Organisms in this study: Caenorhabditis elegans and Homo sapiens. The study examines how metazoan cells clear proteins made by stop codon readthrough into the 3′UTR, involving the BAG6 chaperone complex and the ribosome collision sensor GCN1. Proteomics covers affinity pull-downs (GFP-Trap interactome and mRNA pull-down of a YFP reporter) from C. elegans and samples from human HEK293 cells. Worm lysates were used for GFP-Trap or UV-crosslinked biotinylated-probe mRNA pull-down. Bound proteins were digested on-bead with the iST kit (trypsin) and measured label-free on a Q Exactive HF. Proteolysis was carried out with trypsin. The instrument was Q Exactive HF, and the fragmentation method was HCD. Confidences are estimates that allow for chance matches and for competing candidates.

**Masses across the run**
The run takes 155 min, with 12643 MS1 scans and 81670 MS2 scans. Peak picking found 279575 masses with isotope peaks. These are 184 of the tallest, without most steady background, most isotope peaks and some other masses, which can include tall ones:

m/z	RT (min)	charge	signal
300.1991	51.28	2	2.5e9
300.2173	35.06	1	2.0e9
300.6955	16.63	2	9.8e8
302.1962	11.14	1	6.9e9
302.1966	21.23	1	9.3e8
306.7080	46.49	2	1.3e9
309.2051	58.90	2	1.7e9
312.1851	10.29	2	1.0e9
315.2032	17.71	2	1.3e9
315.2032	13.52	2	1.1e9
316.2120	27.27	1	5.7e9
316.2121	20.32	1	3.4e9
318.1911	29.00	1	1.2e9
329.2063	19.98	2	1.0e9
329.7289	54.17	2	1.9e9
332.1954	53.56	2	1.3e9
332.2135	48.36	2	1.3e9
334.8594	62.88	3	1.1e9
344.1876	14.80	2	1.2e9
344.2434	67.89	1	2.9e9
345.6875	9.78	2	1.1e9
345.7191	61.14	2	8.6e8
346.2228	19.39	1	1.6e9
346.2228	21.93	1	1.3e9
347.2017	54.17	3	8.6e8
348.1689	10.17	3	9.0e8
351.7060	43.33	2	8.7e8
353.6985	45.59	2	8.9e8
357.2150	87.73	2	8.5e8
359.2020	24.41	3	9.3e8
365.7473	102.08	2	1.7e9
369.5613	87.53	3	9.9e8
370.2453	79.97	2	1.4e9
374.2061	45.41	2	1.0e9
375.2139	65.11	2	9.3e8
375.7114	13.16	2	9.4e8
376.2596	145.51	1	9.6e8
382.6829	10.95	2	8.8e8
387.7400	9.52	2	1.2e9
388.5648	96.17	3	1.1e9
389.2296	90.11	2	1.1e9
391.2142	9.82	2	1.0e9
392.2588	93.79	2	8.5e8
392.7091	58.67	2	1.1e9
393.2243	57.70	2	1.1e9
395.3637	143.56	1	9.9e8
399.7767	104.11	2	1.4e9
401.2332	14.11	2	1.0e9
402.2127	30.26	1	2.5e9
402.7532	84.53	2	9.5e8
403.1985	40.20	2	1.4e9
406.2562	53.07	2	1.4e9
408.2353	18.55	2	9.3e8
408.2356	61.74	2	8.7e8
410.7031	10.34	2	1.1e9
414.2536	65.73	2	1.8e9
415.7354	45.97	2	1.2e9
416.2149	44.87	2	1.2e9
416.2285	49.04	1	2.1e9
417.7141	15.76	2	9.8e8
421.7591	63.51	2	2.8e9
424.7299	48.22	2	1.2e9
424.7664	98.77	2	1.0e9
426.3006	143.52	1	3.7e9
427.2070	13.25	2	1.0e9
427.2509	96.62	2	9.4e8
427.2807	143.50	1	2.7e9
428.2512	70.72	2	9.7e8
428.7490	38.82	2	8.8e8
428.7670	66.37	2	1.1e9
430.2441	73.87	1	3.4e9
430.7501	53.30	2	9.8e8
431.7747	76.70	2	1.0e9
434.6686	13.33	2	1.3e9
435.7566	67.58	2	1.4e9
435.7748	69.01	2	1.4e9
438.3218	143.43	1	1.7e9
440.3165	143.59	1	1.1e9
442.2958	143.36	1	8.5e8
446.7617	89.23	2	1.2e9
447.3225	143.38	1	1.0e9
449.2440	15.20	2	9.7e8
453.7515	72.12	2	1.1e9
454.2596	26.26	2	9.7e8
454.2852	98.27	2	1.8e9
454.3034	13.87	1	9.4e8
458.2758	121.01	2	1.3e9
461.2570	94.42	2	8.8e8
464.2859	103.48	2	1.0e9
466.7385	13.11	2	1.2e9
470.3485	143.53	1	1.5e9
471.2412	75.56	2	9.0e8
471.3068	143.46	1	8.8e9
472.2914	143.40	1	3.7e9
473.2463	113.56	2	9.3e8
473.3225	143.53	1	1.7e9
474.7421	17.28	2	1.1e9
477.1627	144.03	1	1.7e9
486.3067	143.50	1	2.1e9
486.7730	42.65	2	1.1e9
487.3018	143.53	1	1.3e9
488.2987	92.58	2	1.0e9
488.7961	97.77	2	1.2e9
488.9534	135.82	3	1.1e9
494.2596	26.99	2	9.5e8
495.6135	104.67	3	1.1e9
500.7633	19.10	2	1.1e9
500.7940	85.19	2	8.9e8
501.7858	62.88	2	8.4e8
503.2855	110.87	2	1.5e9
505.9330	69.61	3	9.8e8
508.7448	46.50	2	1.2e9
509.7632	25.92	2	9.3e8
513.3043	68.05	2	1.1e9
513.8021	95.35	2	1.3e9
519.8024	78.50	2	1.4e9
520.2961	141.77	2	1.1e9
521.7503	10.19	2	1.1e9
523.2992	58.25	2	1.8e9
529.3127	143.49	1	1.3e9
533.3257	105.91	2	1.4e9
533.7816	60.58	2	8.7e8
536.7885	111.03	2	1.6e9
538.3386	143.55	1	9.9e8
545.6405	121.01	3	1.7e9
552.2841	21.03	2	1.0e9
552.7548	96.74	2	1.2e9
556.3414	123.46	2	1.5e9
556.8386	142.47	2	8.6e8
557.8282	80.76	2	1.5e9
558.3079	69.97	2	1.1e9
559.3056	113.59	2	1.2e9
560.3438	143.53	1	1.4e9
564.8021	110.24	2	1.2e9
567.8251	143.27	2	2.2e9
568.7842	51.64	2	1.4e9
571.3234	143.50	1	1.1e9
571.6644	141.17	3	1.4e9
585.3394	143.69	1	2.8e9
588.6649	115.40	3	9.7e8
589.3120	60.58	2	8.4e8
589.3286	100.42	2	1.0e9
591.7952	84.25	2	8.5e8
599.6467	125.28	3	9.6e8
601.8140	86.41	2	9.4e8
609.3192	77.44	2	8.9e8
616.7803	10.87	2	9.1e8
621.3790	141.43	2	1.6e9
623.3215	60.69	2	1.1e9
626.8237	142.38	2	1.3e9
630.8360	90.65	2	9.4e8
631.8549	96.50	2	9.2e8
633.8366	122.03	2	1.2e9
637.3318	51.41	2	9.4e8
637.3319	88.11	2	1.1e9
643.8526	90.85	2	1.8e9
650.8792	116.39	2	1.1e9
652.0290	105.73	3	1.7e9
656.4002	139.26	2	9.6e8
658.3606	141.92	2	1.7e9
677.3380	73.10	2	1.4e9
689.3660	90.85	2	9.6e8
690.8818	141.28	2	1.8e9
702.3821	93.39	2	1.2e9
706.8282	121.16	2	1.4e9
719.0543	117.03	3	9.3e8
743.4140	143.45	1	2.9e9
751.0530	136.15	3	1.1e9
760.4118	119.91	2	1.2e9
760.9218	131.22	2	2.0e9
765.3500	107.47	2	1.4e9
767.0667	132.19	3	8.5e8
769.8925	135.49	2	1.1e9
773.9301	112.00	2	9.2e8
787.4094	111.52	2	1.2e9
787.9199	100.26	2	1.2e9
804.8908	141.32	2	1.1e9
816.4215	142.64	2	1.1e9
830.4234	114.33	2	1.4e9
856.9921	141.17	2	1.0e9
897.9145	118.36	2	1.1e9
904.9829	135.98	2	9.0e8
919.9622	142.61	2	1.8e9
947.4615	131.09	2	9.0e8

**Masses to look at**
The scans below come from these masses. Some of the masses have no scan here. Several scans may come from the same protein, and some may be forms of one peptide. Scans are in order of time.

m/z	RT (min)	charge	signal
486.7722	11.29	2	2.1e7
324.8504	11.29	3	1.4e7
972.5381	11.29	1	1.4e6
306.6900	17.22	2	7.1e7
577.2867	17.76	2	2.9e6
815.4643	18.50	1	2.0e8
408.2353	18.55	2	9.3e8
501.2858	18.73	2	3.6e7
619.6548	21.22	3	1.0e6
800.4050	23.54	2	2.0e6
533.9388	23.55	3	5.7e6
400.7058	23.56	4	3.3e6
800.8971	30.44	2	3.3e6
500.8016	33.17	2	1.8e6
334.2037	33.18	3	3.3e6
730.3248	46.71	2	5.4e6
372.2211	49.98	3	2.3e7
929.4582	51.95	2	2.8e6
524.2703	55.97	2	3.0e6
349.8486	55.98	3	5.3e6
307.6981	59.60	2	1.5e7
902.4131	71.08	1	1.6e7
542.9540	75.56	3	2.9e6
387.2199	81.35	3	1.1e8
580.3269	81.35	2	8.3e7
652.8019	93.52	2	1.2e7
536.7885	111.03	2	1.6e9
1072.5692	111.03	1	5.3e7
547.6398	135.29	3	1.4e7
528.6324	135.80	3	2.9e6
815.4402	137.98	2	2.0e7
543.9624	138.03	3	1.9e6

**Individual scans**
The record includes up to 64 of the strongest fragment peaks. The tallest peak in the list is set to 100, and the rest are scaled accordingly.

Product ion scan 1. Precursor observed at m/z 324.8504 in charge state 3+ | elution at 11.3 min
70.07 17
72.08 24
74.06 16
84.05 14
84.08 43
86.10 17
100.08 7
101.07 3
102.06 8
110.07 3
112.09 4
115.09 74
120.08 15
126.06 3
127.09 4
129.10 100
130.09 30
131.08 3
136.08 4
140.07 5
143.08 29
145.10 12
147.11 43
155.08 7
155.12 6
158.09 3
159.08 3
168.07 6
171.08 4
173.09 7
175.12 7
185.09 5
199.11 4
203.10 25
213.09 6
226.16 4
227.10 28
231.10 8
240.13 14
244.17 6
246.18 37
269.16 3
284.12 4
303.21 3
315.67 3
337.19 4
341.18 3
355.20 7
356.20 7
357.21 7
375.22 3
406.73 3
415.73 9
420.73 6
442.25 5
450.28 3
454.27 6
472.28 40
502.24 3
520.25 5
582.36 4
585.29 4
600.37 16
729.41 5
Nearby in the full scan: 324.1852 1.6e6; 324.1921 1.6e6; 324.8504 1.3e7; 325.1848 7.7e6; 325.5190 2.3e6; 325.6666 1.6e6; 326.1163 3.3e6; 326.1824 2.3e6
Peaks accounted for: [(147.11, "y1"), (74.06, "y1++"), (246.18, "y2"), (375.22, "y3"), (472.28, "y4"), (600.37, "y5"), (729.41, "y6"), (415.73, "y7++"), (143.08, "b2"), (129.10, "y1-H2O"), (130.09, "y1-NH3"), (357.21, "y3-H2O"), (454.27, "y4-H2O"), (582.36, "y5-H2O"), (356.20, "y6-H2O++"), (406.73, "y7-H2O++"), (442.25, "y8-H2O++"), (115.09, "a2"), (145.10, "int AT-CO"), (155.08, "int AT-H2O"), (173.09, "int AT"), (199.11, "int PE-CO"), (203.10, "int TE-CO"), (213.09, "int TE-H2O"), (226.16, "int KP"), (227.10, "int PE"), (231.10, "int TE"), (337.19, "int EKP-H2O"), (355.20, "int EKP"), (70.07, "immonium P"), (72.08, "immonium V"), (84.05, "immonium E-H2O"), (84.08, "immonium K-NH3"), (102.06, "immonium E")]
Match: AATEKPEVK (prob. 99%)
Protein: 26S rRNA (cytosine-C(5))-methyltransferase nsun-1 (nsun-1, Q9TYV5)

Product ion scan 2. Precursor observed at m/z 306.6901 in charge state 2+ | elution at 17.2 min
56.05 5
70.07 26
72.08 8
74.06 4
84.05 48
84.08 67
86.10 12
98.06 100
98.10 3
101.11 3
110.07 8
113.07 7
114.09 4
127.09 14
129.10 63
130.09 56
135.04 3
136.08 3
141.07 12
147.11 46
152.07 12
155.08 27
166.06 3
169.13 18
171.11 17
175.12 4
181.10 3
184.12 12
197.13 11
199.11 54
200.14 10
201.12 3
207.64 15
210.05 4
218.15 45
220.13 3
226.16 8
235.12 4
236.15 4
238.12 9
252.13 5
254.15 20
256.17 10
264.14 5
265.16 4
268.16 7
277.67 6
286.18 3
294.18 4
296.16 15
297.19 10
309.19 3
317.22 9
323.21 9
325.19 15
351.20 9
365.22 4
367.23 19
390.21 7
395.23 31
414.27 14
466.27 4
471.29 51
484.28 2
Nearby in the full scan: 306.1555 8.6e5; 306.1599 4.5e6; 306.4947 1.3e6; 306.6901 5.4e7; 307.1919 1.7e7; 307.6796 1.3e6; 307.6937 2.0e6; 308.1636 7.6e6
Peaks accounted for: nothing assigned
Match: unknown

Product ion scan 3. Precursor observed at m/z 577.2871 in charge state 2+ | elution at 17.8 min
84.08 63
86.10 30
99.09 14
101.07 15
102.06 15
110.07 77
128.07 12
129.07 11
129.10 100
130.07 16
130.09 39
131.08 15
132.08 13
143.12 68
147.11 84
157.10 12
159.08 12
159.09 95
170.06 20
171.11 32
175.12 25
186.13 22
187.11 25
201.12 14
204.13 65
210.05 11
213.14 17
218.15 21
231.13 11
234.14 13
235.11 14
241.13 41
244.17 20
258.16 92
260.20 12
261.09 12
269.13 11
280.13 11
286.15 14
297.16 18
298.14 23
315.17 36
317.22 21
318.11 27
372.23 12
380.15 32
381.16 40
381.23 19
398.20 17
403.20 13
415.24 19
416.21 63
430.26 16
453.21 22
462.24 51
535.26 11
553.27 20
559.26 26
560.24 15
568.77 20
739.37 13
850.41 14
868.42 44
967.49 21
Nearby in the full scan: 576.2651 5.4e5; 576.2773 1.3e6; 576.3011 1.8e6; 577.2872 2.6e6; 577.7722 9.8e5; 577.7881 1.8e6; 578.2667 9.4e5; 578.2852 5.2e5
Peaks accounted for: [(147.11, "y1"), (204.13, "y2"), (416.21, "y4"), (553.27, "y5"), (739.37, "y6"), (868.42, "y7"), (967.49, "y8"), (286.15, "b2"), (129.10, "y1-H2O"), (130.09, "y1-NH3"), (187.11, "y2-NH3"), (398.20, "y4-H2O"), (535.26, "y5-H2O"), (850.41, "y7-H2O"), (258.16, "a2"), (568.77, "precursor-NH3++"), (84.08, "immonium K-NH3"), (102.06, "immonium E"), (110.07, "immonium H"), (159.09, "immonium W")]
Match: WVEK[+58.0055]HPDGK (prob. 75%)
Protein: Small ribosomal subunit protein eS19 (rps-19, O18650), if the peptide is right

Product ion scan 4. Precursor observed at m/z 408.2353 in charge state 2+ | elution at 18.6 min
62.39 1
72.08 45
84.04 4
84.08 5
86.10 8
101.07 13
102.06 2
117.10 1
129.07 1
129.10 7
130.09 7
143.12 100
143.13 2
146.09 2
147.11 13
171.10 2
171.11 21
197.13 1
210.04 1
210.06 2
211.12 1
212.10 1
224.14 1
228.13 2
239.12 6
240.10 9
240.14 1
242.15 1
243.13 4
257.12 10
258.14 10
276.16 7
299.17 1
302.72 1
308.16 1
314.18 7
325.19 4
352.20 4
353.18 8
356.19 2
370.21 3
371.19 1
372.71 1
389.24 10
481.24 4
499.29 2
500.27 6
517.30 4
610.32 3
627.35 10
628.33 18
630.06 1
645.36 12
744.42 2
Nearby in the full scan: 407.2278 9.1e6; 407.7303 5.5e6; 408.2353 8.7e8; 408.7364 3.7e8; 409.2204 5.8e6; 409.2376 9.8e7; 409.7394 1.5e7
Peaks accounted for: [(147.11, "y1"), (276.16, "y2"), (389.24, "y3"), (517.30, "y4"), (645.36, "y5"), (744.42, "y6"), (372.71, "y6++"), (171.11, "b2"), (299.17, "b3"), (129.10, "y1-H2O"), (130.09, "y1-NH3"), (258.14, "y2-H2O"), (500.27, "y4-NH3"), (627.35, "y5-H2O"), (628.33, "y5-NH3"), (314.18, "y5-H2O++"), (143.12, "a2"), (228.13, "int VQ"), (242.15, "int QL"), (243.13, "int LE"), (257.12, "int QQ"), (353.18, "int QLE-H2O"), (356.19, "int VQQ"), (370.21, "int QQL"), (371.19, "int QLE"), (72.08, "immonium V"), (84.04, "immonium E-H2O"), (84.08, "immonium K-NH3"), (86.10, "immonium L/I"), (101.07, "immonium Q"), (102.06, "immonium E")]
Match: AVQQLEK (prob. 99%)
Protein: Small ribosomal subunit protein eS19 (rps-19, O18650) (or a close relative)

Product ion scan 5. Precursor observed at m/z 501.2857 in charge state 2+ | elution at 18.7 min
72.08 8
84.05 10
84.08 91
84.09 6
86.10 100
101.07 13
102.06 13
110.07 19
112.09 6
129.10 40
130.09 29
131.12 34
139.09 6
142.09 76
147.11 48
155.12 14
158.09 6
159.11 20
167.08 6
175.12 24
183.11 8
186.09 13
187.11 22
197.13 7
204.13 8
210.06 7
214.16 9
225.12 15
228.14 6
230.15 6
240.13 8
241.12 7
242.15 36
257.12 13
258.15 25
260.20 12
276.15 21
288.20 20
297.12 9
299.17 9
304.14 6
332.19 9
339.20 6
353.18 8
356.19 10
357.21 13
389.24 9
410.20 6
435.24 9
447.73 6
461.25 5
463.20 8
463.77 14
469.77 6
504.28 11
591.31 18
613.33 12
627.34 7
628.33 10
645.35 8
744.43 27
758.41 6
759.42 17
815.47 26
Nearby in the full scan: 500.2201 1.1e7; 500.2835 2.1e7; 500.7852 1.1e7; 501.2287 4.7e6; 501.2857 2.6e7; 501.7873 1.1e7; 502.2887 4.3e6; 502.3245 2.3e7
Compared with scan 4, this peptide measures about 186.10 Da heavier. Recurring here: scan 4's y1, y2, y3, y5 and y6. Moved by the same mass: scan 4's b2 to 357.21 (b3 here).
Peaks accounted for: [(147.11, "y1"), (276.15, "y2"), (389.24, "y3"), (645.35, "y5"), (744.43, "y6"), (815.47, "y7"), (258.15, "b2"), (357.21, "b3"), (613.33, "b5"), (129.10, "y1-H2O"), (130.09, "y1-NH3"), (627.34, "y5-H2O"), (628.33, "y5-NH3"), (240.13, "b2-H2O"), (241.12, "b2-NH3"), (339.20, "b3-H2O"), (159.11, "a1"), (230.15, "a2"), (299.17, "int AVQ"), (356.19, "int VQQ"), (72.08, "immonium V"), (84.05, "immonium E-H2O"), (84.08, "immonium K-NH3"), (86.10, "immonium L/I"), (101.07, "immonium Q"), (102.06, "immonium E")]
Match: K[+58.0055]AVQQLEK (prob. 75%)
Protein: Small ribosomal subunit protein eS19 (rps-19, O18650), if the peptide is right

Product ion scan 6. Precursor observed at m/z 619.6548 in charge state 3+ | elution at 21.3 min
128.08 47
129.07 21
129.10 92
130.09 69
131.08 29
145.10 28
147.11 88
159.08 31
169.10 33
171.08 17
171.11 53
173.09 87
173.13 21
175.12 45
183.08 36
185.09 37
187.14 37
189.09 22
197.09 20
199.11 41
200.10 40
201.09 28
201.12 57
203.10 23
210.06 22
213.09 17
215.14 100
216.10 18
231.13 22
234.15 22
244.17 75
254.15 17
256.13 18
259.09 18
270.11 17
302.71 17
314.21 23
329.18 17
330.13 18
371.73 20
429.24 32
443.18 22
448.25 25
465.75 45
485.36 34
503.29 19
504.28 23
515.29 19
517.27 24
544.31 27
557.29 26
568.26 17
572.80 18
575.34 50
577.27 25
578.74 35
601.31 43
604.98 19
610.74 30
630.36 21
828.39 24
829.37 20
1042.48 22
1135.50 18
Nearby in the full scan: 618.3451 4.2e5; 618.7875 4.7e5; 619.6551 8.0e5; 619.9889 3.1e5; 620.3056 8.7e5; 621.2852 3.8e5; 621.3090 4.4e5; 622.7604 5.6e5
Peaks accounted for: [(147.11, "y1"), (448.25, "y4"), (828.39, "y7"), (1042.48, "y9"), (517.27, "b5"), (630.36, "b6"), (465.75, "b8++"), (515.29, "b9++"), (572.80, "b10++"), (129.10, "y1-H2O"), (130.09, "y1-NH3"), (231.13, "y2-NH3"), (568.26, "y5-NH3")]
Match: TRATSIK[+57.0215]DVDQHEATK (prob. 75%)
Protein: Small ribosomal subunit protein eS19 (rps-19, O18650), if the peptide is right

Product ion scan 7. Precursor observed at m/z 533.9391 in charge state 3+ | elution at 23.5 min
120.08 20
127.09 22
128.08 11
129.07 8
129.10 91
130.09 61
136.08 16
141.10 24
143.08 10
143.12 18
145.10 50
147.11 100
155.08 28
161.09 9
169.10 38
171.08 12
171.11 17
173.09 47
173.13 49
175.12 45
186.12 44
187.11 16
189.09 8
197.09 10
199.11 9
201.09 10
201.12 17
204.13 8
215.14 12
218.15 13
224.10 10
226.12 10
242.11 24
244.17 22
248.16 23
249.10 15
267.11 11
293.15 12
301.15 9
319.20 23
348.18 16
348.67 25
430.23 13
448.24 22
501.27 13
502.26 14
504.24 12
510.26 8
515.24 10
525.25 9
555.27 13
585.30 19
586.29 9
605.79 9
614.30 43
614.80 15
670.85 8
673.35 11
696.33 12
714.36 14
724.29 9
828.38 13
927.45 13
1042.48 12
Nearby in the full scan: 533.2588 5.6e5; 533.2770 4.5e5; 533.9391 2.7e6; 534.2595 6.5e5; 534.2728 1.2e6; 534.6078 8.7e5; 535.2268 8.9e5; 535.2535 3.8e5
Peaks accounted for: [(147.11, "y1"), (248.16, "y2"), (319.20, "y3"), (448.24, "y4"), (585.30, "y5"), (293.15, "y5++"), (828.38, "y7"), (927.45, "y8"), (1042.48, "y9"), (614.30, "y10++"), (670.85, "y11++"), (714.36, "y12++"), (510.26, "y13+++"), (173.09, "b2"), (673.35, "b6"), (129.10, "y1-H2O"), (130.09, "y1-NH3"), (430.23, "y4-H2O"), (696.33, "y6-NH3"), (348.18, "y6-H2O++"), (348.67, "y6-NH3++"), (605.79, "y10-NH3++"), (155.08, "b2-H2O"), (242.11, "b3-H2O"), (145.10, "a2"), (161.09, "int TS-CO"), (171.08, "int TS-H2O"), (173.13, "int SI-CO"), (189.09, "int TS"), (201.09, "int EA"), (201.12, "int SI"), (249.10, "int HE-H2O"), (267.11, "int HE"), (301.15, "int K[+57.0215]D"), (501.27, "int SIK[+57.0215]D"), (515.24, "int K[+57.0215]DVD")]
Match: ATSIK[+57.0215]DVDQHEATK (prob. 90%)
Protein: Small ribosomal subunit protein eS19 (rps-19, O18650)

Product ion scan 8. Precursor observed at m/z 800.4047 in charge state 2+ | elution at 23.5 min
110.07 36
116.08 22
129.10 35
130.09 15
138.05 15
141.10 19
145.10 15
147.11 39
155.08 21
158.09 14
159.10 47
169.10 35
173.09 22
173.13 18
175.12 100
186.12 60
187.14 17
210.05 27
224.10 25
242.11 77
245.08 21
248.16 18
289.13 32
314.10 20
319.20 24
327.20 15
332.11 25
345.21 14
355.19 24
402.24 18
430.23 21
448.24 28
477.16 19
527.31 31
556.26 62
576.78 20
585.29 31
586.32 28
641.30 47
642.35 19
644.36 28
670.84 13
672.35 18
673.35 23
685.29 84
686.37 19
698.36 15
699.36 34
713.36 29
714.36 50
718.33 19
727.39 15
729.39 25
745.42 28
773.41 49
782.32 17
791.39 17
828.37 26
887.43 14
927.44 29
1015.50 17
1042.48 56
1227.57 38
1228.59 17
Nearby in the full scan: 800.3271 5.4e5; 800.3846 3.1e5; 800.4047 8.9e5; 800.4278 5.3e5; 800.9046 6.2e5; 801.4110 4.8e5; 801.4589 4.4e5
Same neutral mass as scan 7, in a different charge state and at about the same time. Recurring here: that scan's y3, y4, y5, y7, y8, y9, y11++ and y12++.
Peaks accounted for: [(147.11, "y1"), (248.16, "y2"), (319.20, "y3"), (448.24, "y4"), (585.29, "y5"), (713.36, "y6"), (828.37, "y7"), (927.44, "y8"), (1042.48, "y9"), (1227.57, "y10"), (670.84, "y11++"), (714.36, "y12++"), (173.09, "b2"), (673.35, "b6"), (887.43, "b8"), (1015.50, "b9"), (576.78, "b10++"), (641.30, "b11++"), (129.10, "y1-H2O"), (130.09, "y1-NH3"), (430.23, "y4-H2O"), (155.08, "b2-H2O"), (242.11, "b3-H2O"), (355.19, "b4-H2O"), (718.33, "b13-H2O++"), (145.10, "a2"), (791.39, "precursor-H2O++"), (110.07, "immonium H")]
Match: ATSIK[+57.0215]DVDQHEATK (prob. 75%)
Protein: Small ribosomal subunit protein eS19 (rps-19, O18650), if the peptide is right

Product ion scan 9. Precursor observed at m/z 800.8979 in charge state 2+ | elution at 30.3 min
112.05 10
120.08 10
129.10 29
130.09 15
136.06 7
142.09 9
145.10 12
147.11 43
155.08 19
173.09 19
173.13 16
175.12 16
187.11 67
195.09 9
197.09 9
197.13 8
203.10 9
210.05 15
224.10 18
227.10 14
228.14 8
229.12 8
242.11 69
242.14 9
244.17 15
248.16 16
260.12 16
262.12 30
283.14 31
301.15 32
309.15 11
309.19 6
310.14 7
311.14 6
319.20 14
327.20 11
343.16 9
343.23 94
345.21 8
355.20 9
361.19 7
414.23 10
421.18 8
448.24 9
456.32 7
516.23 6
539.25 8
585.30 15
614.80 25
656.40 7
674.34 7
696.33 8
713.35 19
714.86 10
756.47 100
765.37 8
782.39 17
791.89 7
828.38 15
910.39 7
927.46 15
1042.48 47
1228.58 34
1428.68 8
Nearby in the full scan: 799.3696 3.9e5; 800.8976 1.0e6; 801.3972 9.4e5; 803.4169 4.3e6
Relative to scan 7, this peptide measures about 0.99 Da heavier. Shared peaks include that scan's y1, y2, y3, y4, y5, y7, y8 and y9. Moved by the same mass, divided by the ion's charge: that scan's b6 to 674.34, y10++ to 614.80, y12++ to 714.86.
Peaks accounted for: [(147.11, "y1"), (248.16, "y2"), (319.20, "y3"), (448.24, "y4"), (585.30, "y5"), (713.35, "y6"), (828.38, "y7"), (927.46, "y8"), (1042.48, "y9"), (1228.58, "y10"), (614.80, "y10++"), (1428.68, "y12"), (714.86, "y12++"), (765.37, "y13++"), (173.09, "b2"), (260.12, "b3"), (674.34, "b6"), (129.10, "y1-H2O"), (130.09, "y1-NH3"), (696.33, "y6-NH3"), (155.08, "b2-H2O"), (242.11, "b3-H2O"), (355.20, "b4-H2O"), (145.10, "a2"), (791.89, "precursor-H2O++"), (343.16, "int VDQ"), (516.23, "int K[+58.0055]DVD")]
Match: ATSIK[+58.0055]DVDQHEATK (prob. 75%)
Protein: Small ribosomal subunit protein eS19 (rps-19, O18650), if the peptide is right

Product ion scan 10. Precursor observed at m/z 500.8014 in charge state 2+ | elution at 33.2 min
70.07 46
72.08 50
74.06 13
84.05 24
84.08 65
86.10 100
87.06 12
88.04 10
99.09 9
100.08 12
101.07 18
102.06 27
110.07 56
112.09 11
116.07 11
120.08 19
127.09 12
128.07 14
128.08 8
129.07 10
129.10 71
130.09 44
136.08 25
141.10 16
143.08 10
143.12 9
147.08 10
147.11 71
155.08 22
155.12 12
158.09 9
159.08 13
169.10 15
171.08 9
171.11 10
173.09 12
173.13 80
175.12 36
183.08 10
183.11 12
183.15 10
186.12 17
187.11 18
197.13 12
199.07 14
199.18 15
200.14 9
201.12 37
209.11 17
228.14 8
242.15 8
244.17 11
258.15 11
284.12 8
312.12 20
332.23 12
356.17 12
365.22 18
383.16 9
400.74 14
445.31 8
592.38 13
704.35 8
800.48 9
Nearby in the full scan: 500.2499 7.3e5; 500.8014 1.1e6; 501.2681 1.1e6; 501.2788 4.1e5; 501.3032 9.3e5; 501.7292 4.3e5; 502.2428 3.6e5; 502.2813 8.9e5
Peaks accounted for: [(147.11, "y1"), (332.23, "y2"), (445.31, "y3"), (592.38, "y4"), (365.22, "y5++"), (800.48, "y6"), (400.74, "y6++"), (201.12, "b2"), (129.10, "y1-H2O"), (130.09, "y1-NH3"), (183.11, "b2-H2O"), (173.13, "a2"), (244.17, "a3"), (356.17, "int AHF"), (84.08, "immonium K-NH3"), (86.10, "immonium L/I"), (110.07, "immonium H"), (120.08, "immonium F")]
Match: SIAHFLK[+57.0215]K (prob. 90%)
Protein: Small ribosomal subunit protein eS19 (rps-19, O18650)

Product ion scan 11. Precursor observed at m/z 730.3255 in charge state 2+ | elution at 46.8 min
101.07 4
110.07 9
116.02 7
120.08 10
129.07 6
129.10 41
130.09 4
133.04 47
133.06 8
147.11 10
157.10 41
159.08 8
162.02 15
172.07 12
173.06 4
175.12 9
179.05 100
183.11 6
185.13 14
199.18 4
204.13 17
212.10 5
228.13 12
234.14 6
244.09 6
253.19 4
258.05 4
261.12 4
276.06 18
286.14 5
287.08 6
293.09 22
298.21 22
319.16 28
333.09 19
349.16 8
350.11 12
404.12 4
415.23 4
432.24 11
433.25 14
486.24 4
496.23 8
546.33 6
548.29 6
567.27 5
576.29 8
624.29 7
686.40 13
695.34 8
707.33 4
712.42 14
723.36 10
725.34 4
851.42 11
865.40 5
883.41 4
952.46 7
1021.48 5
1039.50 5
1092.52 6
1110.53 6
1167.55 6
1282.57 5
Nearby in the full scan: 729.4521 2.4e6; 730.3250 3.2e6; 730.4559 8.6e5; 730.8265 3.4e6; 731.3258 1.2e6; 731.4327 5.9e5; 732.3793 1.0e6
Peaks accounted for: [(179.05, "y1"), (293.09, "y2"), (350.11, "y3"), (157.10, "b2"), (228.13, "b3"), (576.29, "b6"), (723.36, "b7"), (851.42, "b8"), (952.46, "b9"), (1039.50, "b10"), (1110.53, "b11"), (1167.55, "b12"), (276.06, "y2-NH3"), (333.09, "y3-NH3"), (404.12, "y4-NH3"), (1021.48, "b10-H2O"), (1092.52, "b11-H2O"), (129.10, "a2"), (548.29, "a6"), (129.07, "int AG"), (159.08, "int SA"), (172.07, "int GN"), (212.10, "int PN"), (496.23, "int PNHF"), (624.29, "int PNHFQ"), (725.34, "int PNHFQT"), (101.07, "immonium Q"), (110.07, "immonium H"), (120.08, "immonium F"), (133.04, "immonium C(cam)")]
Match: GVAPNHFQTSAGNC[+57.0215] (prob. 99%)
Protein: Small ribosomal subunit protein eS19 (rps-19, O18650)

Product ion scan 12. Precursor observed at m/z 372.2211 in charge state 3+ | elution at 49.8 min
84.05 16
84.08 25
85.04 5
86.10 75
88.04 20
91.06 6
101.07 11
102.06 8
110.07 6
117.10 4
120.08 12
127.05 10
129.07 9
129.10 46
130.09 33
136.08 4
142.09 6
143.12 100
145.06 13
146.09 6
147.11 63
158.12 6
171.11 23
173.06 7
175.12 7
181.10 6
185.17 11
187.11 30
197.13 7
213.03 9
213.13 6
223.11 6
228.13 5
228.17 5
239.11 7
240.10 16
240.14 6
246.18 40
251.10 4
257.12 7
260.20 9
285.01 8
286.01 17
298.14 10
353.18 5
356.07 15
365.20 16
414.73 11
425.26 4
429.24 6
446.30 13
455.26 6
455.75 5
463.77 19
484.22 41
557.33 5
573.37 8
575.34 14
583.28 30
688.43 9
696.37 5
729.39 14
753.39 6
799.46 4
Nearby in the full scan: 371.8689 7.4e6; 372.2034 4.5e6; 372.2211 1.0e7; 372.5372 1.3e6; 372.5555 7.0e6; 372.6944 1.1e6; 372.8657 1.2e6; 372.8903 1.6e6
Against scan 4, this peptide measures about 299.19 Da heavier. The peaks in common include scan 4's b2 and y1. Shifted by that mass: that scan's y2 to 575.34 (y4 here), y3 to 688.43 (y5 here).
Peaks accounted for: [(147.11, "y1"), (260.20, "y2"), (446.30, "y3"), (575.34, "y4"), (688.43, "y5"), (171.11, "b2"), (129.10, "y1-H2O"), (130.09, "y1-NH3"), (557.33, "y4-H2O"), (799.46, "y6-NH3"), (463.77, "y7-H2O++"), (143.12, "a2"), (429.24, "int LEK[+58.0055]"), (84.05, "immonium E-H2O"), (84.08, "immonium K-NH3"), (86.10, "immonium L/I"), (101.07, "immonium Q"), (102.06, "immonium E")]
Match: AVQQLEK[+58.0055]IK (prob. 75%)
Protein: Small ribosomal subunit protein eS19 (rps-19, O18650), if the peptide is right

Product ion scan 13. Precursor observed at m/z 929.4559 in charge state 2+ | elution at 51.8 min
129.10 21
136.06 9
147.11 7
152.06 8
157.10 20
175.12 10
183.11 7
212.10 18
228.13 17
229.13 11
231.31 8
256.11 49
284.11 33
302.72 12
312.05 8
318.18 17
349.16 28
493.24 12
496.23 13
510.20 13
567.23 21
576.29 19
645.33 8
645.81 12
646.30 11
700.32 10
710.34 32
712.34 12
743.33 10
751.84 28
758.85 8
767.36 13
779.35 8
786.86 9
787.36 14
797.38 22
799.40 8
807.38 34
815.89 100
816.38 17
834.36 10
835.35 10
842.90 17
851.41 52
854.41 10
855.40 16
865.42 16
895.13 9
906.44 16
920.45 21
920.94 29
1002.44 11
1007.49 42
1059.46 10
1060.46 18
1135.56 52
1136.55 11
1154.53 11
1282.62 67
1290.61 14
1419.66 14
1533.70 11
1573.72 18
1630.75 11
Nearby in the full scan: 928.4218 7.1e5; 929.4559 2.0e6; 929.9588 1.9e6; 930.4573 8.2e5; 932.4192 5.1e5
Against scan 11, the neutral mass is about 398.26 Da heavier. Recurring here: scan 11's b2, b3, b6 and b8.
Peaks accounted for: [(147.11, "y1"), (906.44, "y8"), (1007.49, "y9"), (1135.56, "y10"), (1282.62, "y11"), (1419.66, "y12"), (710.34, "y12++"), (1533.70, "y13"), (767.36, "y13++"), (1630.75, "y14"), (815.89, "y14++"), (157.10, "b2"), (228.13, "b3"), (576.29, "b6"), (851.41, "b8"), (758.85, "y13-NH3++"), (807.38, "y14-NH3++"), (842.90, "y15-NH3++"), (129.10, "a2"), (920.45, "precursor-H2O++"), (920.94, "precursor-NH3++"), (212.10, "int PN"), (349.16, "int PNH"), (496.23, "int PNHF")]
Match: GVAPNHFQTSAGN[+0.9840]C[+57.0215]LRK (prob. 80%)
Protein: Small ribosomal subunit protein eS19 (rps-19, O18650), if the peptide is right

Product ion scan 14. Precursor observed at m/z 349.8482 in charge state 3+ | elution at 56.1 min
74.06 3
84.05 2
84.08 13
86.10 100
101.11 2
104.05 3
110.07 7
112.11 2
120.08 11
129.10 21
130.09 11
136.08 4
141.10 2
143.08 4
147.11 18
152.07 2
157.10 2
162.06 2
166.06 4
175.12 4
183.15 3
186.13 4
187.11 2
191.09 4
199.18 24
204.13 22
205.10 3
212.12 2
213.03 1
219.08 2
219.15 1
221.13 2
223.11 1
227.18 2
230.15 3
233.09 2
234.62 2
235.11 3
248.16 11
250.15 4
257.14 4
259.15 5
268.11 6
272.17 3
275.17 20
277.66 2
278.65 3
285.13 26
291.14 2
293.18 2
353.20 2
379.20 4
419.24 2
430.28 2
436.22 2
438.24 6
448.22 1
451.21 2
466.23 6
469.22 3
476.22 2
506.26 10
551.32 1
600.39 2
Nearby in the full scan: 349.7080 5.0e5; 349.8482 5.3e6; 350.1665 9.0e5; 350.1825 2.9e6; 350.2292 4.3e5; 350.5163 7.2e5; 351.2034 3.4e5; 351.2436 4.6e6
Peaks accounted for: [(147.11, "y1"), (74.06, "y1++"), (248.16, "y2"), (379.20, "y3"), (466.23, "y4"), (285.13, "b2"), (469.22, "b4"), (235.11, "b4++"), (451.21, "b8++"), (129.10, "y1-H2O"), (130.09, "y1-NH3"), (230.15, "y2-H2O"), (448.22, "y4-H2O"), (257.14, "a2"), (191.09, "int SM-CO"), (219.08, "int SM"), (233.09, "int MT"), (84.08, "immonium K-NH3"), (86.10, "immonium L/I"), (101.11, "immonium K"), (104.05, "immonium M"), (110.07, "immonium H"), (120.08, "immonium F")]
Match: FHPSLSMTK (prob. 99%)
Protein: 26S rRNA (cytosine-C(5))-methyltransferase nsun-1 (nsun-1, Q9TYV5)

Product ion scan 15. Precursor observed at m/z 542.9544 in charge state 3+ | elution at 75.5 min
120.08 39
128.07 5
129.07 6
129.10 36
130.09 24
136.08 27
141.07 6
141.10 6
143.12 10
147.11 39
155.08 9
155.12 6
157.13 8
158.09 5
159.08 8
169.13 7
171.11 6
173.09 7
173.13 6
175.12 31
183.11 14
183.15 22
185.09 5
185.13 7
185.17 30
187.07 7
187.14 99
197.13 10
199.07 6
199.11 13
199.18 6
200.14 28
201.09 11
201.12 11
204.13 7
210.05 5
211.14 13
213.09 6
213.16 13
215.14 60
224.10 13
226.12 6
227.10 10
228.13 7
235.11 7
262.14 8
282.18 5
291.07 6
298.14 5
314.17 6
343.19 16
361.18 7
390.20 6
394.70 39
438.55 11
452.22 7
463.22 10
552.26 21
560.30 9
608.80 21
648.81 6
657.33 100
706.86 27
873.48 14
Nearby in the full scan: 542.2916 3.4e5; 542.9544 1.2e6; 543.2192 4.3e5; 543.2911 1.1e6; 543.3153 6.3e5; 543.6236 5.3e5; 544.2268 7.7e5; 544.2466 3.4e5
Peaks accounted for: [(175.12, "y1"), (361.18, "y3"), (394.70, "y7++"), (452.22, "y8++"), (552.26, "y10++"), (608.80, "y11++"), (657.33, "y12++"), (438.55, "y12+++"), (706.86, "y13++"), (215.14, "b2"), (158.09, "y1-NH3"), (648.81, "y12-NH3++"), (197.13, "b2-H2O"), (187.14, "a2"), (157.13, "int LA-CO"), (159.08, "int DA-CO"), (173.09, "int AE-CO"), (183.15, "int PL-CO"), (185.13, "int LA"), (185.17, "int IV-CO"), (187.07, "int DA"), (201.09, "int AE"), (211.14, "int PL"), (213.16, "int IV"), (282.18, "int PLA"), (314.17, "int LAE")]
Match: TIVPLAEDARAEGER (prob. 99%)
Protein: Zinc finger protein lin-13 (lin-13, Q11107)

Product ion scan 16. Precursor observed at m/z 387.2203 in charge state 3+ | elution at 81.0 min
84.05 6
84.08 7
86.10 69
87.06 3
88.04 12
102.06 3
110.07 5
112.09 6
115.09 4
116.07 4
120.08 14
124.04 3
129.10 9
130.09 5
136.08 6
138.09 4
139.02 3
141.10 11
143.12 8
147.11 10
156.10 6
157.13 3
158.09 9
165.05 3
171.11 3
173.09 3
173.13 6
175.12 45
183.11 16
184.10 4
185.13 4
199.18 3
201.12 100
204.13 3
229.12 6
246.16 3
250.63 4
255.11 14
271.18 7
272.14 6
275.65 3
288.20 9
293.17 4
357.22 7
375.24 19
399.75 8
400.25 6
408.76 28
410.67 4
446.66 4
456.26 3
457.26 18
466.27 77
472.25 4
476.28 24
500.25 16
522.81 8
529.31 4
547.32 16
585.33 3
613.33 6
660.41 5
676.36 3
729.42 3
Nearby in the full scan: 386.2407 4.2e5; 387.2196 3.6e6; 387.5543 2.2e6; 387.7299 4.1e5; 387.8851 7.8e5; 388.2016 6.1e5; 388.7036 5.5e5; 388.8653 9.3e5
Peaks accounted for: [(175.12, "y1"), (288.20, "y2"), (375.24, "y3"), (476.28, "y4"), (547.32, "y5"), (660.41, "y6"), (408.76, "y7++"), (466.27, "y8++"), (522.81, "y9++"), (229.12, "b2"), (500.25, "b4"), (250.63, "b4++"), (613.33, "b5"), (158.09, "y1-NH3"), (271.18, "y2-NH3"), (357.22, "y3-H2O"), (529.31, "y5-H2O"), (399.75, "y7-H2O++"), (400.25, "y7-NH3++"), (457.26, "y8-H2O++"), (88.04, "a1"), (201.12, "a2"), (472.25, "a4"), (585.33, "a5"), (157.13, "int IA-CO"), (173.09, "int AT"), (185.13, "int IA"), (272.14, "int DR"), (456.26, "int DRIA"), (86.10, "immonium L/I"), (112.09, "immonium R-NH3")]
Match: DLDRIATSLR (prob. 99%)
Protein: Small ribosomal subunit protein eS19 (rps-19, O18650)

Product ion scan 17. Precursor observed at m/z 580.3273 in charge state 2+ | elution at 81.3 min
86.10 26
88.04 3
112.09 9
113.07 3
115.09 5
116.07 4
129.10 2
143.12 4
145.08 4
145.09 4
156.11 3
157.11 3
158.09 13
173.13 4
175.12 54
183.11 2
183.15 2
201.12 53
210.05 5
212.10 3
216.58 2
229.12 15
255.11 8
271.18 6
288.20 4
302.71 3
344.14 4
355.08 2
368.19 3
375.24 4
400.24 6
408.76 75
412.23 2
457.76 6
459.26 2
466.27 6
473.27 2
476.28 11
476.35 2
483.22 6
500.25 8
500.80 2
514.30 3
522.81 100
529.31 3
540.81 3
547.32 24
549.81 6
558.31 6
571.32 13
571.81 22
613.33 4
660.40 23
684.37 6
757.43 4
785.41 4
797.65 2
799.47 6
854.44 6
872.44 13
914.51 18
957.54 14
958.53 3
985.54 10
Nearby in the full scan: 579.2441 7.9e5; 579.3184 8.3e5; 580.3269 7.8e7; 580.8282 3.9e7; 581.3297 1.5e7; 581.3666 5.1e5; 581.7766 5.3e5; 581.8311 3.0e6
The same neutral mass as scan 16, at another charge and at about the same time. The peaks in common include scan 16's y2, y3, y4, y5, y6, y7++, y8++ and y9++.
Peaks accounted for: [(175.12, "y1"), (288.20, "y2"), (375.24, "y3"), (476.28, "y4"), (547.32, "y5"), (660.40, "y6"), (408.76, "y7++"), (466.27, "y8++"), (522.81, "y9++"), (229.12, "b2"), (344.14, "b3"), (500.25, "b4"), (613.33, "b5"), (684.37, "b6"), (785.41, "b7"), (872.44, "b8"), (985.54, "b9"), (157.11, "y1-H2O"), (158.09, "y1-NH3"), (271.18, "y2-NH3"), (459.26, "y4-NH3"), (529.31, "y5-H2O"), (799.47, "y7-NH3"), (400.24, "y7-NH3++"), (914.51, "y8-NH3"), (457.76, "y8-NH3++"), (483.22, "b4-NH3"), (854.44, "b8-H2O"), (88.04, "a1"), (201.12, "a2"), (957.54, "a9"), (571.32, "precursor-H2O++"), (571.81, "precursor-NH3++"), (86.10, "immonium L/I"), (112.09, "immonium R-NH3")]
Match: DLDRIATSLR (prob. 99%)
Protein: Small ribosomal subunit protein eS19 (rps-19, O18650)

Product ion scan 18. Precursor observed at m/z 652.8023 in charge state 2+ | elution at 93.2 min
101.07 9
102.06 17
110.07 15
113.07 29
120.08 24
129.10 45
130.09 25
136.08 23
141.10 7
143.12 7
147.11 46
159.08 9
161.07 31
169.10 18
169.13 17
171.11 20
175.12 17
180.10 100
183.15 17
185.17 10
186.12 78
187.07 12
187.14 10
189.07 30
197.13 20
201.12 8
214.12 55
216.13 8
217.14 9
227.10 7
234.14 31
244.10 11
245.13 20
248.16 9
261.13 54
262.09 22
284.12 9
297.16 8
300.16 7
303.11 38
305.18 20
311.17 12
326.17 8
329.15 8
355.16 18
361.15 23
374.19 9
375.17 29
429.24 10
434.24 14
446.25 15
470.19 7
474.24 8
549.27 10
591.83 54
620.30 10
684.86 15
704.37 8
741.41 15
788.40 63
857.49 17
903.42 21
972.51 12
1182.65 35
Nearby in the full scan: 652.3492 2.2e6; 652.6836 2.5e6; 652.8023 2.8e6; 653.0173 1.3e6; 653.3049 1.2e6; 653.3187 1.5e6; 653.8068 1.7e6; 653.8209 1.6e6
Peaks accounted for: [(147.11, "y1"), (248.16, "y2"), (434.24, "y3"), (549.27, "y4"), (620.30, "y5"), (788.40, "y7"), (903.42, "y8"), (189.07, "b2"), (303.11, "b3"), (129.10, "y1-H2O"), (130.09, "y1-NH3"), (161.07, "a2"), (284.12, "int DPA"), (329.15, "int NVD"), (355.16, "int DPAA")]
Match: GMNVDPAADWTK (prob. 99%)
Protein: 26S rRNA (cytosine-C(5))-methyltransferase nsun-1 (nsun-1, Q9TYV5)
Probably mixed in: IM[+15.9949]NVIGEPIDERGPIASK, 3+, precursor 652.35. Ions: y2 234.14, b2 261.13, y3 305.18, b3 375.17, y8 857.49, y9 972.51, y11 1182.65

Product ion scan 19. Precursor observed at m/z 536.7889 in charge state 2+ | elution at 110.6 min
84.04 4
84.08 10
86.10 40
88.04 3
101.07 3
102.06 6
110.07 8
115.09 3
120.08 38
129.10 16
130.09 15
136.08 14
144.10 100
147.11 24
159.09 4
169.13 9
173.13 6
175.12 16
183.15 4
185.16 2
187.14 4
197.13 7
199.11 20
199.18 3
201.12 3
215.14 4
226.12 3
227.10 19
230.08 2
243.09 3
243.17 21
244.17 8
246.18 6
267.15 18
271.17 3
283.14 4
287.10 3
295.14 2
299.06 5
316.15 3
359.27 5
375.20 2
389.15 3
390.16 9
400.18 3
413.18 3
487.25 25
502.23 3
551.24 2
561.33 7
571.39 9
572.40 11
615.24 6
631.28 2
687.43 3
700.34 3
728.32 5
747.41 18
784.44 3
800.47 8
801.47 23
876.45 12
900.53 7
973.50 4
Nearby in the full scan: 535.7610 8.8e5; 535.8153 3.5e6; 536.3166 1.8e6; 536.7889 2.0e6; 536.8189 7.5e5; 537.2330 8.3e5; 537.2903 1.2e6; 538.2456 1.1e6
Peaks accounted for: [(147.11, "y1"), (246.18, "y2"), (359.27, "y3"), (561.33, "y5"), (747.41, "y6"), (876.45, "y7"), (973.50, "y8"), (487.25, "y8++"), (197.13, "b2"), (129.10, "y1-H2O"), (130.09, "y1-NH3"), (169.13, "a2"), (316.15, "int SDL"), (389.15, "int WSD"), (413.18, "int PEW"), (502.23, "int WSDL"), (615.24, "int PEWSD"), (728.32, "int PEWSDL"), (84.04, "immonium E-H2O"), (84.08, "immonium K-NH3"), (86.10, "immonium L/I"), (88.04, "immonium D"), (102.06, "immonium E"), (159.09, "immonium W")]
Match: VPEWSDLVK (prob. 99%)
Protein: Small ribosomal subunit protein eS19 (rps-19, O18650)

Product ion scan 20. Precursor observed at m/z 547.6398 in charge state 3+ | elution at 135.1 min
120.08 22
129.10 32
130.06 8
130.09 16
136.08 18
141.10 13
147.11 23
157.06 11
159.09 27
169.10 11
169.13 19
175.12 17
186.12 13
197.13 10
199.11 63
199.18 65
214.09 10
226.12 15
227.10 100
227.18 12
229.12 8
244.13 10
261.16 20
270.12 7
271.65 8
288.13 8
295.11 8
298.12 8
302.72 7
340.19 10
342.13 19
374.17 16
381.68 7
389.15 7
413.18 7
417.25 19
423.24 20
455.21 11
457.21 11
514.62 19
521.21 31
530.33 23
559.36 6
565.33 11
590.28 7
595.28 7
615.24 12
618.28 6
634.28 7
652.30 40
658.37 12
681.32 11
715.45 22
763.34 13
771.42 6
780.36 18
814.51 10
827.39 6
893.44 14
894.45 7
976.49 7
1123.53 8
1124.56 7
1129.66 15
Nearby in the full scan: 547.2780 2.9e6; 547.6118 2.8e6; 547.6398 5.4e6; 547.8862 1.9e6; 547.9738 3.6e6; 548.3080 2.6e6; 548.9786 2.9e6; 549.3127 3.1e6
Against scan 19, this peptide measures about 568.33 Da heavier. The peaks in common include scan 19's b2 and y1. Moved by the same mass, divided by the ion's charge: scan 19's y2 to 814.51 (y7 here), y5 to 1129.66 (y10 here), y8++ to 771.42 (y13++ here).
Peaks accounted for: [(147.11, "y1"), (261.16, "y2"), (417.25, "y4"), (530.33, "y5"), (715.45, "y6"), (814.51, "y7"), (1129.66, "y10"), (565.33, "y10++"), (658.37, "y11++"), (771.42, "y13++"), (514.62, "y13+++"), (197.13, "b2"), (827.39, "b7"), (129.10, "y1-H2O"), (130.09, "y1-NH3"), (244.13, "y2-NH3"), (169.13, "a2"), (389.15, "int WSD"), (413.18, "int PEW"), (615.24, "int PEWSD"), (159.09, "immonium W")]
Match: VPEWSDLVK[+57.0215]LGVNK (prob. 90%)
Protein: Small ribosomal subunit protein eS19 (rps-19, O18650)

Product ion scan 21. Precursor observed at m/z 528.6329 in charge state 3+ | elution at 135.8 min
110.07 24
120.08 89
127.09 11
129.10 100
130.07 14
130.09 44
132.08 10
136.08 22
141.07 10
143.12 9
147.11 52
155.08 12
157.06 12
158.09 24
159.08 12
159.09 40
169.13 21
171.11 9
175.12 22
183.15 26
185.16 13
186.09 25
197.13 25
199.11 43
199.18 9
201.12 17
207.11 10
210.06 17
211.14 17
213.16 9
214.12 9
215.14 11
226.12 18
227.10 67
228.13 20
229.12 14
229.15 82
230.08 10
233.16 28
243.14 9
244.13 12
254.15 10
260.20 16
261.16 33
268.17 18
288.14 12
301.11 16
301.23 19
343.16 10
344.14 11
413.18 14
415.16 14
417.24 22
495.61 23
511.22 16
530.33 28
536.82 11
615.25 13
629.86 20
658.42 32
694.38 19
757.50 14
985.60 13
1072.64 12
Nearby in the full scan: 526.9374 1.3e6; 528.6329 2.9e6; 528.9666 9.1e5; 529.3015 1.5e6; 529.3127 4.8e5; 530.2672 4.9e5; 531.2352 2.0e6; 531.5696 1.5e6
Compared with scan 20, this peptide measures about 57.02 Da lighter. Shared peaks include that scan's b2, y1, y2, y4 and y5. Shifted by that mass, divided by the ion's charge: that scan's y6 to 658.42, y7 to 757.50, y10 to 1072.64, y10++ to 536.82, y11++ to 629.86.
Peaks accounted for: [(147.11, "y1"), (261.16, "y2"), (417.24, "y4"), (530.33, "y5"), (658.42, "y6"), (757.50, "y7"), (985.60, "y9"), (1072.64, "y10"), (536.82, "y10++"), (629.86, "y11++"), (694.38, "y12++"), (495.61, "y13+++"), (197.13, "b2"), (129.10, "y1-H2O"), (130.09, "y1-NH3"), (244.13, "y2-NH3"), (169.13, "a2"), (413.18, "int PEW"), (159.09, "immonium W")]
Match: VPEWSDLVKLGVNK (prob. 99%)
Protein: Small ribosomal subunit protein eS19 (rps-19, O18650)

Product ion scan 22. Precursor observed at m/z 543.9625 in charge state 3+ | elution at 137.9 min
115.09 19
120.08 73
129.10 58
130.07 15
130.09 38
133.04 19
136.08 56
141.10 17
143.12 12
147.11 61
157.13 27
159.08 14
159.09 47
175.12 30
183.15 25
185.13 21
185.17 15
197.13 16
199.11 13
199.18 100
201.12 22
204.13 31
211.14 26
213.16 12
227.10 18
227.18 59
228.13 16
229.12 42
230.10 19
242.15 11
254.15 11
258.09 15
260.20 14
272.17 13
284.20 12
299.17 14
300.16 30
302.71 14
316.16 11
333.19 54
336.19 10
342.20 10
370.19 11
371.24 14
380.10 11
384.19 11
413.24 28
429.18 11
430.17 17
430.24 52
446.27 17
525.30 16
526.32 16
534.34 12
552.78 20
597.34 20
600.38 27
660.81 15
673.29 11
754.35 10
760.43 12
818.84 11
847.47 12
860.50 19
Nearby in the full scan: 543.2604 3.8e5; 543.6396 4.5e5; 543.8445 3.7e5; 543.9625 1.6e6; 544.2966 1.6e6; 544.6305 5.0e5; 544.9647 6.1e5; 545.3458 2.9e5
Peaks accounted for: [(147.11, "y1"), (333.19, "y2"), (446.27, "y3"), (760.43, "y7"), (847.47, "y8"), (552.78, "y10++"), (227.18, "b2"), (526.32, "b5"), (129.10, "y1-H2O"), (130.09, "y1-NH3"), (316.16, "y2-NH3"), (199.18, "a2"), (300.16, "int LDA"), (342.20, "int LLD"), (413.24, "int LLDA"), (133.04, "immonium C(cam)"), (159.09, "immonium W")]
Match: ILLDAPC[+57.0215]SGTGVIWK (prob. 99%)
Protein: 26S rRNA (cytosine-C(5))-methyltransferase nsun-1 (nsun-1, Q9TYV5)

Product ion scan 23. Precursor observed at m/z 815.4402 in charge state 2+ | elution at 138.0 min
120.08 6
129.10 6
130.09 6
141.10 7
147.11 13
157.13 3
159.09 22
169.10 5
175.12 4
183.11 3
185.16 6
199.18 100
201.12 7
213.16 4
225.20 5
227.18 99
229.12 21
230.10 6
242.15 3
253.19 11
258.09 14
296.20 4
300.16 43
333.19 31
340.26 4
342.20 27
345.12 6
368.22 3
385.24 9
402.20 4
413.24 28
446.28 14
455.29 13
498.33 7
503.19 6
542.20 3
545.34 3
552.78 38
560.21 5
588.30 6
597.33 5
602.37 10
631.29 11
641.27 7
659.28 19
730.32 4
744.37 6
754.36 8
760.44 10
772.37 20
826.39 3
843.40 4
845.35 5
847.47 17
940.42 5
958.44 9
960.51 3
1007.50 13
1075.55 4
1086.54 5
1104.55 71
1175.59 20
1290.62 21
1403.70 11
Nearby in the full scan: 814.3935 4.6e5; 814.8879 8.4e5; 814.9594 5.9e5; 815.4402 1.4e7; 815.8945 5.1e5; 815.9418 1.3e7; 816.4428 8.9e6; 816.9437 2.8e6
The same neutral mass as scan 22, at another charge and at about the same time. Recurring here: scan 22's b2, y1, y2, y3, y7, y8 and y10++.
Peaks accounted for: [(147.11, "y1"), (333.19, "y2"), (446.28, "y3"), (545.34, "y4"), (602.37, "y5"), (760.44, "y7"), (847.47, "y8"), (1007.50, "y9"), (1104.55, "y10"), (552.78, "y10++"), (1175.59, "y11"), (588.30, "y11++"), (1290.62, "y12"), (1403.70, "y13"), (227.18, "b2"), (340.26, "b3"), (455.29, "b4"), (129.10, "y1-H2O"), (130.09, "y1-NH3"), (1086.54, "y10-H2O"), (199.18, "a2"), (141.10, "int AP-CO"), (169.10, "int AP"), (185.16, "int VI-CO"), (201.12, "int LD-CO"), (213.16, "int VI"), (229.12, "int LD"), (230.10, "int PC[+57.0215]-CO"), (258.09, "int PC[+57.0215]"), (300.16, "int LDA"), (342.20, "int LLD"), (345.12, "int PC[+57.0215]S"), (413.24, "int LLDA"), (503.19, "int PC[+57.0215]SGT"), (560.21, "int PC[+57.0215]SGTG"), (159.09, "immonium W")]
Match: ILLDAPC[+57.0215]SGTGVIWK (prob. 99%)
Protein: 26S rRNA (cytosine-C(5))-methyltransferase nsun-1 (nsun-1, Q9TYV5)

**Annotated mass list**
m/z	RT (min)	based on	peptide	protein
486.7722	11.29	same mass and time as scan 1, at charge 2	AATEKPEVK	nsun-1
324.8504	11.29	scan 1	AATEKPEVK	nsun-1
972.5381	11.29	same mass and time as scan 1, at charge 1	AATEKPEVK	nsun-1
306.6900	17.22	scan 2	unlabelled	-
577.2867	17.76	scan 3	WVEK[+58.0055]HPDGK (uncertain)	rps-19, if the peptide is right
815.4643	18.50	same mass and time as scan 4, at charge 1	AVQQLEK	rps-19 (or a close relative)
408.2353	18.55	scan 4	AVQQLEK	rps-19 (or a close relative)
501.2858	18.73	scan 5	K[+58.0055]AVQQLEK (uncertain)	rps-19, if the peptide is right
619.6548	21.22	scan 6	TRATSIK[+57.0215]DVDQHEATK (uncertain)	rps-19, if the peptide is right
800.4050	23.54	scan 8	ATSIK[+57.0215]DVDQHEATK (uncertain)	rps-19, if the peptide is right
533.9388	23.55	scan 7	ATSIK[+57.0215]DVDQHEATK	rps-19
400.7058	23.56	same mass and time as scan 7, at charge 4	ATSIK[+57.0215]DVDQHEATK	rps-19
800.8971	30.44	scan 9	ATSIK[+58.0055]DVDQHEATK (uncertain)	rps-19, if the peptide is right
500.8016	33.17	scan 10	SIAHFLK[+57.0215]K	rps-19
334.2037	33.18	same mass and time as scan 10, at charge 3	SIAHFLK[+57.0215]K	rps-19
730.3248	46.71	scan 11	GVAPNHFQTSAGNC[+57.0215]	rps-19
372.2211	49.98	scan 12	AVQQLEK[+58.0055]IK (uncertain)	rps-19, if the peptide is right
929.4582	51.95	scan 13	GVAPNHFQTSAGN[+0.9840]C[+57.0215]LRK (uncertain)	rps-19, if the peptide is right
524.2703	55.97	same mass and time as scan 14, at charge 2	FHPSLSMTK	nsun-1
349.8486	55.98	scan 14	FHPSLSMTK	nsun-1
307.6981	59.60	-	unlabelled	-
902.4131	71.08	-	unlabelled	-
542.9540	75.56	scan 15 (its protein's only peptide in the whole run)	TIVPLAEDARAEGER	lin-13 (rests on one peptide)
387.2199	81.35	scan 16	DLDRIATSLR	rps-19
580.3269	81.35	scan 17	DLDRIATSLR	rps-19
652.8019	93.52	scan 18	GMNVDPAADWTK	nsun-1
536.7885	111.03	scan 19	VPEWSDLVK	rps-19
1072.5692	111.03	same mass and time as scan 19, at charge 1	VPEWSDLVK	rps-19
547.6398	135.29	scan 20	VPEWSDLVK[+57.0215]LGVNK	rps-19
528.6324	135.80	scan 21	VPEWSDLVKLGVNK	rps-19
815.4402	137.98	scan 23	ILLDAPC[+57.0215]SGTGVIWK	nsun-1
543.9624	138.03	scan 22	ILLDAPC[+57.0215]SGTGVIWK	nsun-1

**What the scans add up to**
- Scans 1, 14, 18, 22 and 23: 4 peptides of 26S rRNA (cytosine-C(5))-methyltransferase nsun-1 (nsun-1, Q9TYV5). These scans cover residues 15-23, 253-264, 379-393 and 481-489 of its 664 residues.
- Scans 4, 7, 10, 11, 16, 17, 19, 20 and 21: 7 peptides of Small ribosomal subunit protein eS19 (rps-19, O18650). These scans cover residues 4-25, 31-44, 86-99, 103-109 and 131-140 of its 146 residues. 1 of the peptides could also come from a close relative. Scans 3, 5, 6, 8, 9, 12 and 13 may belong here too.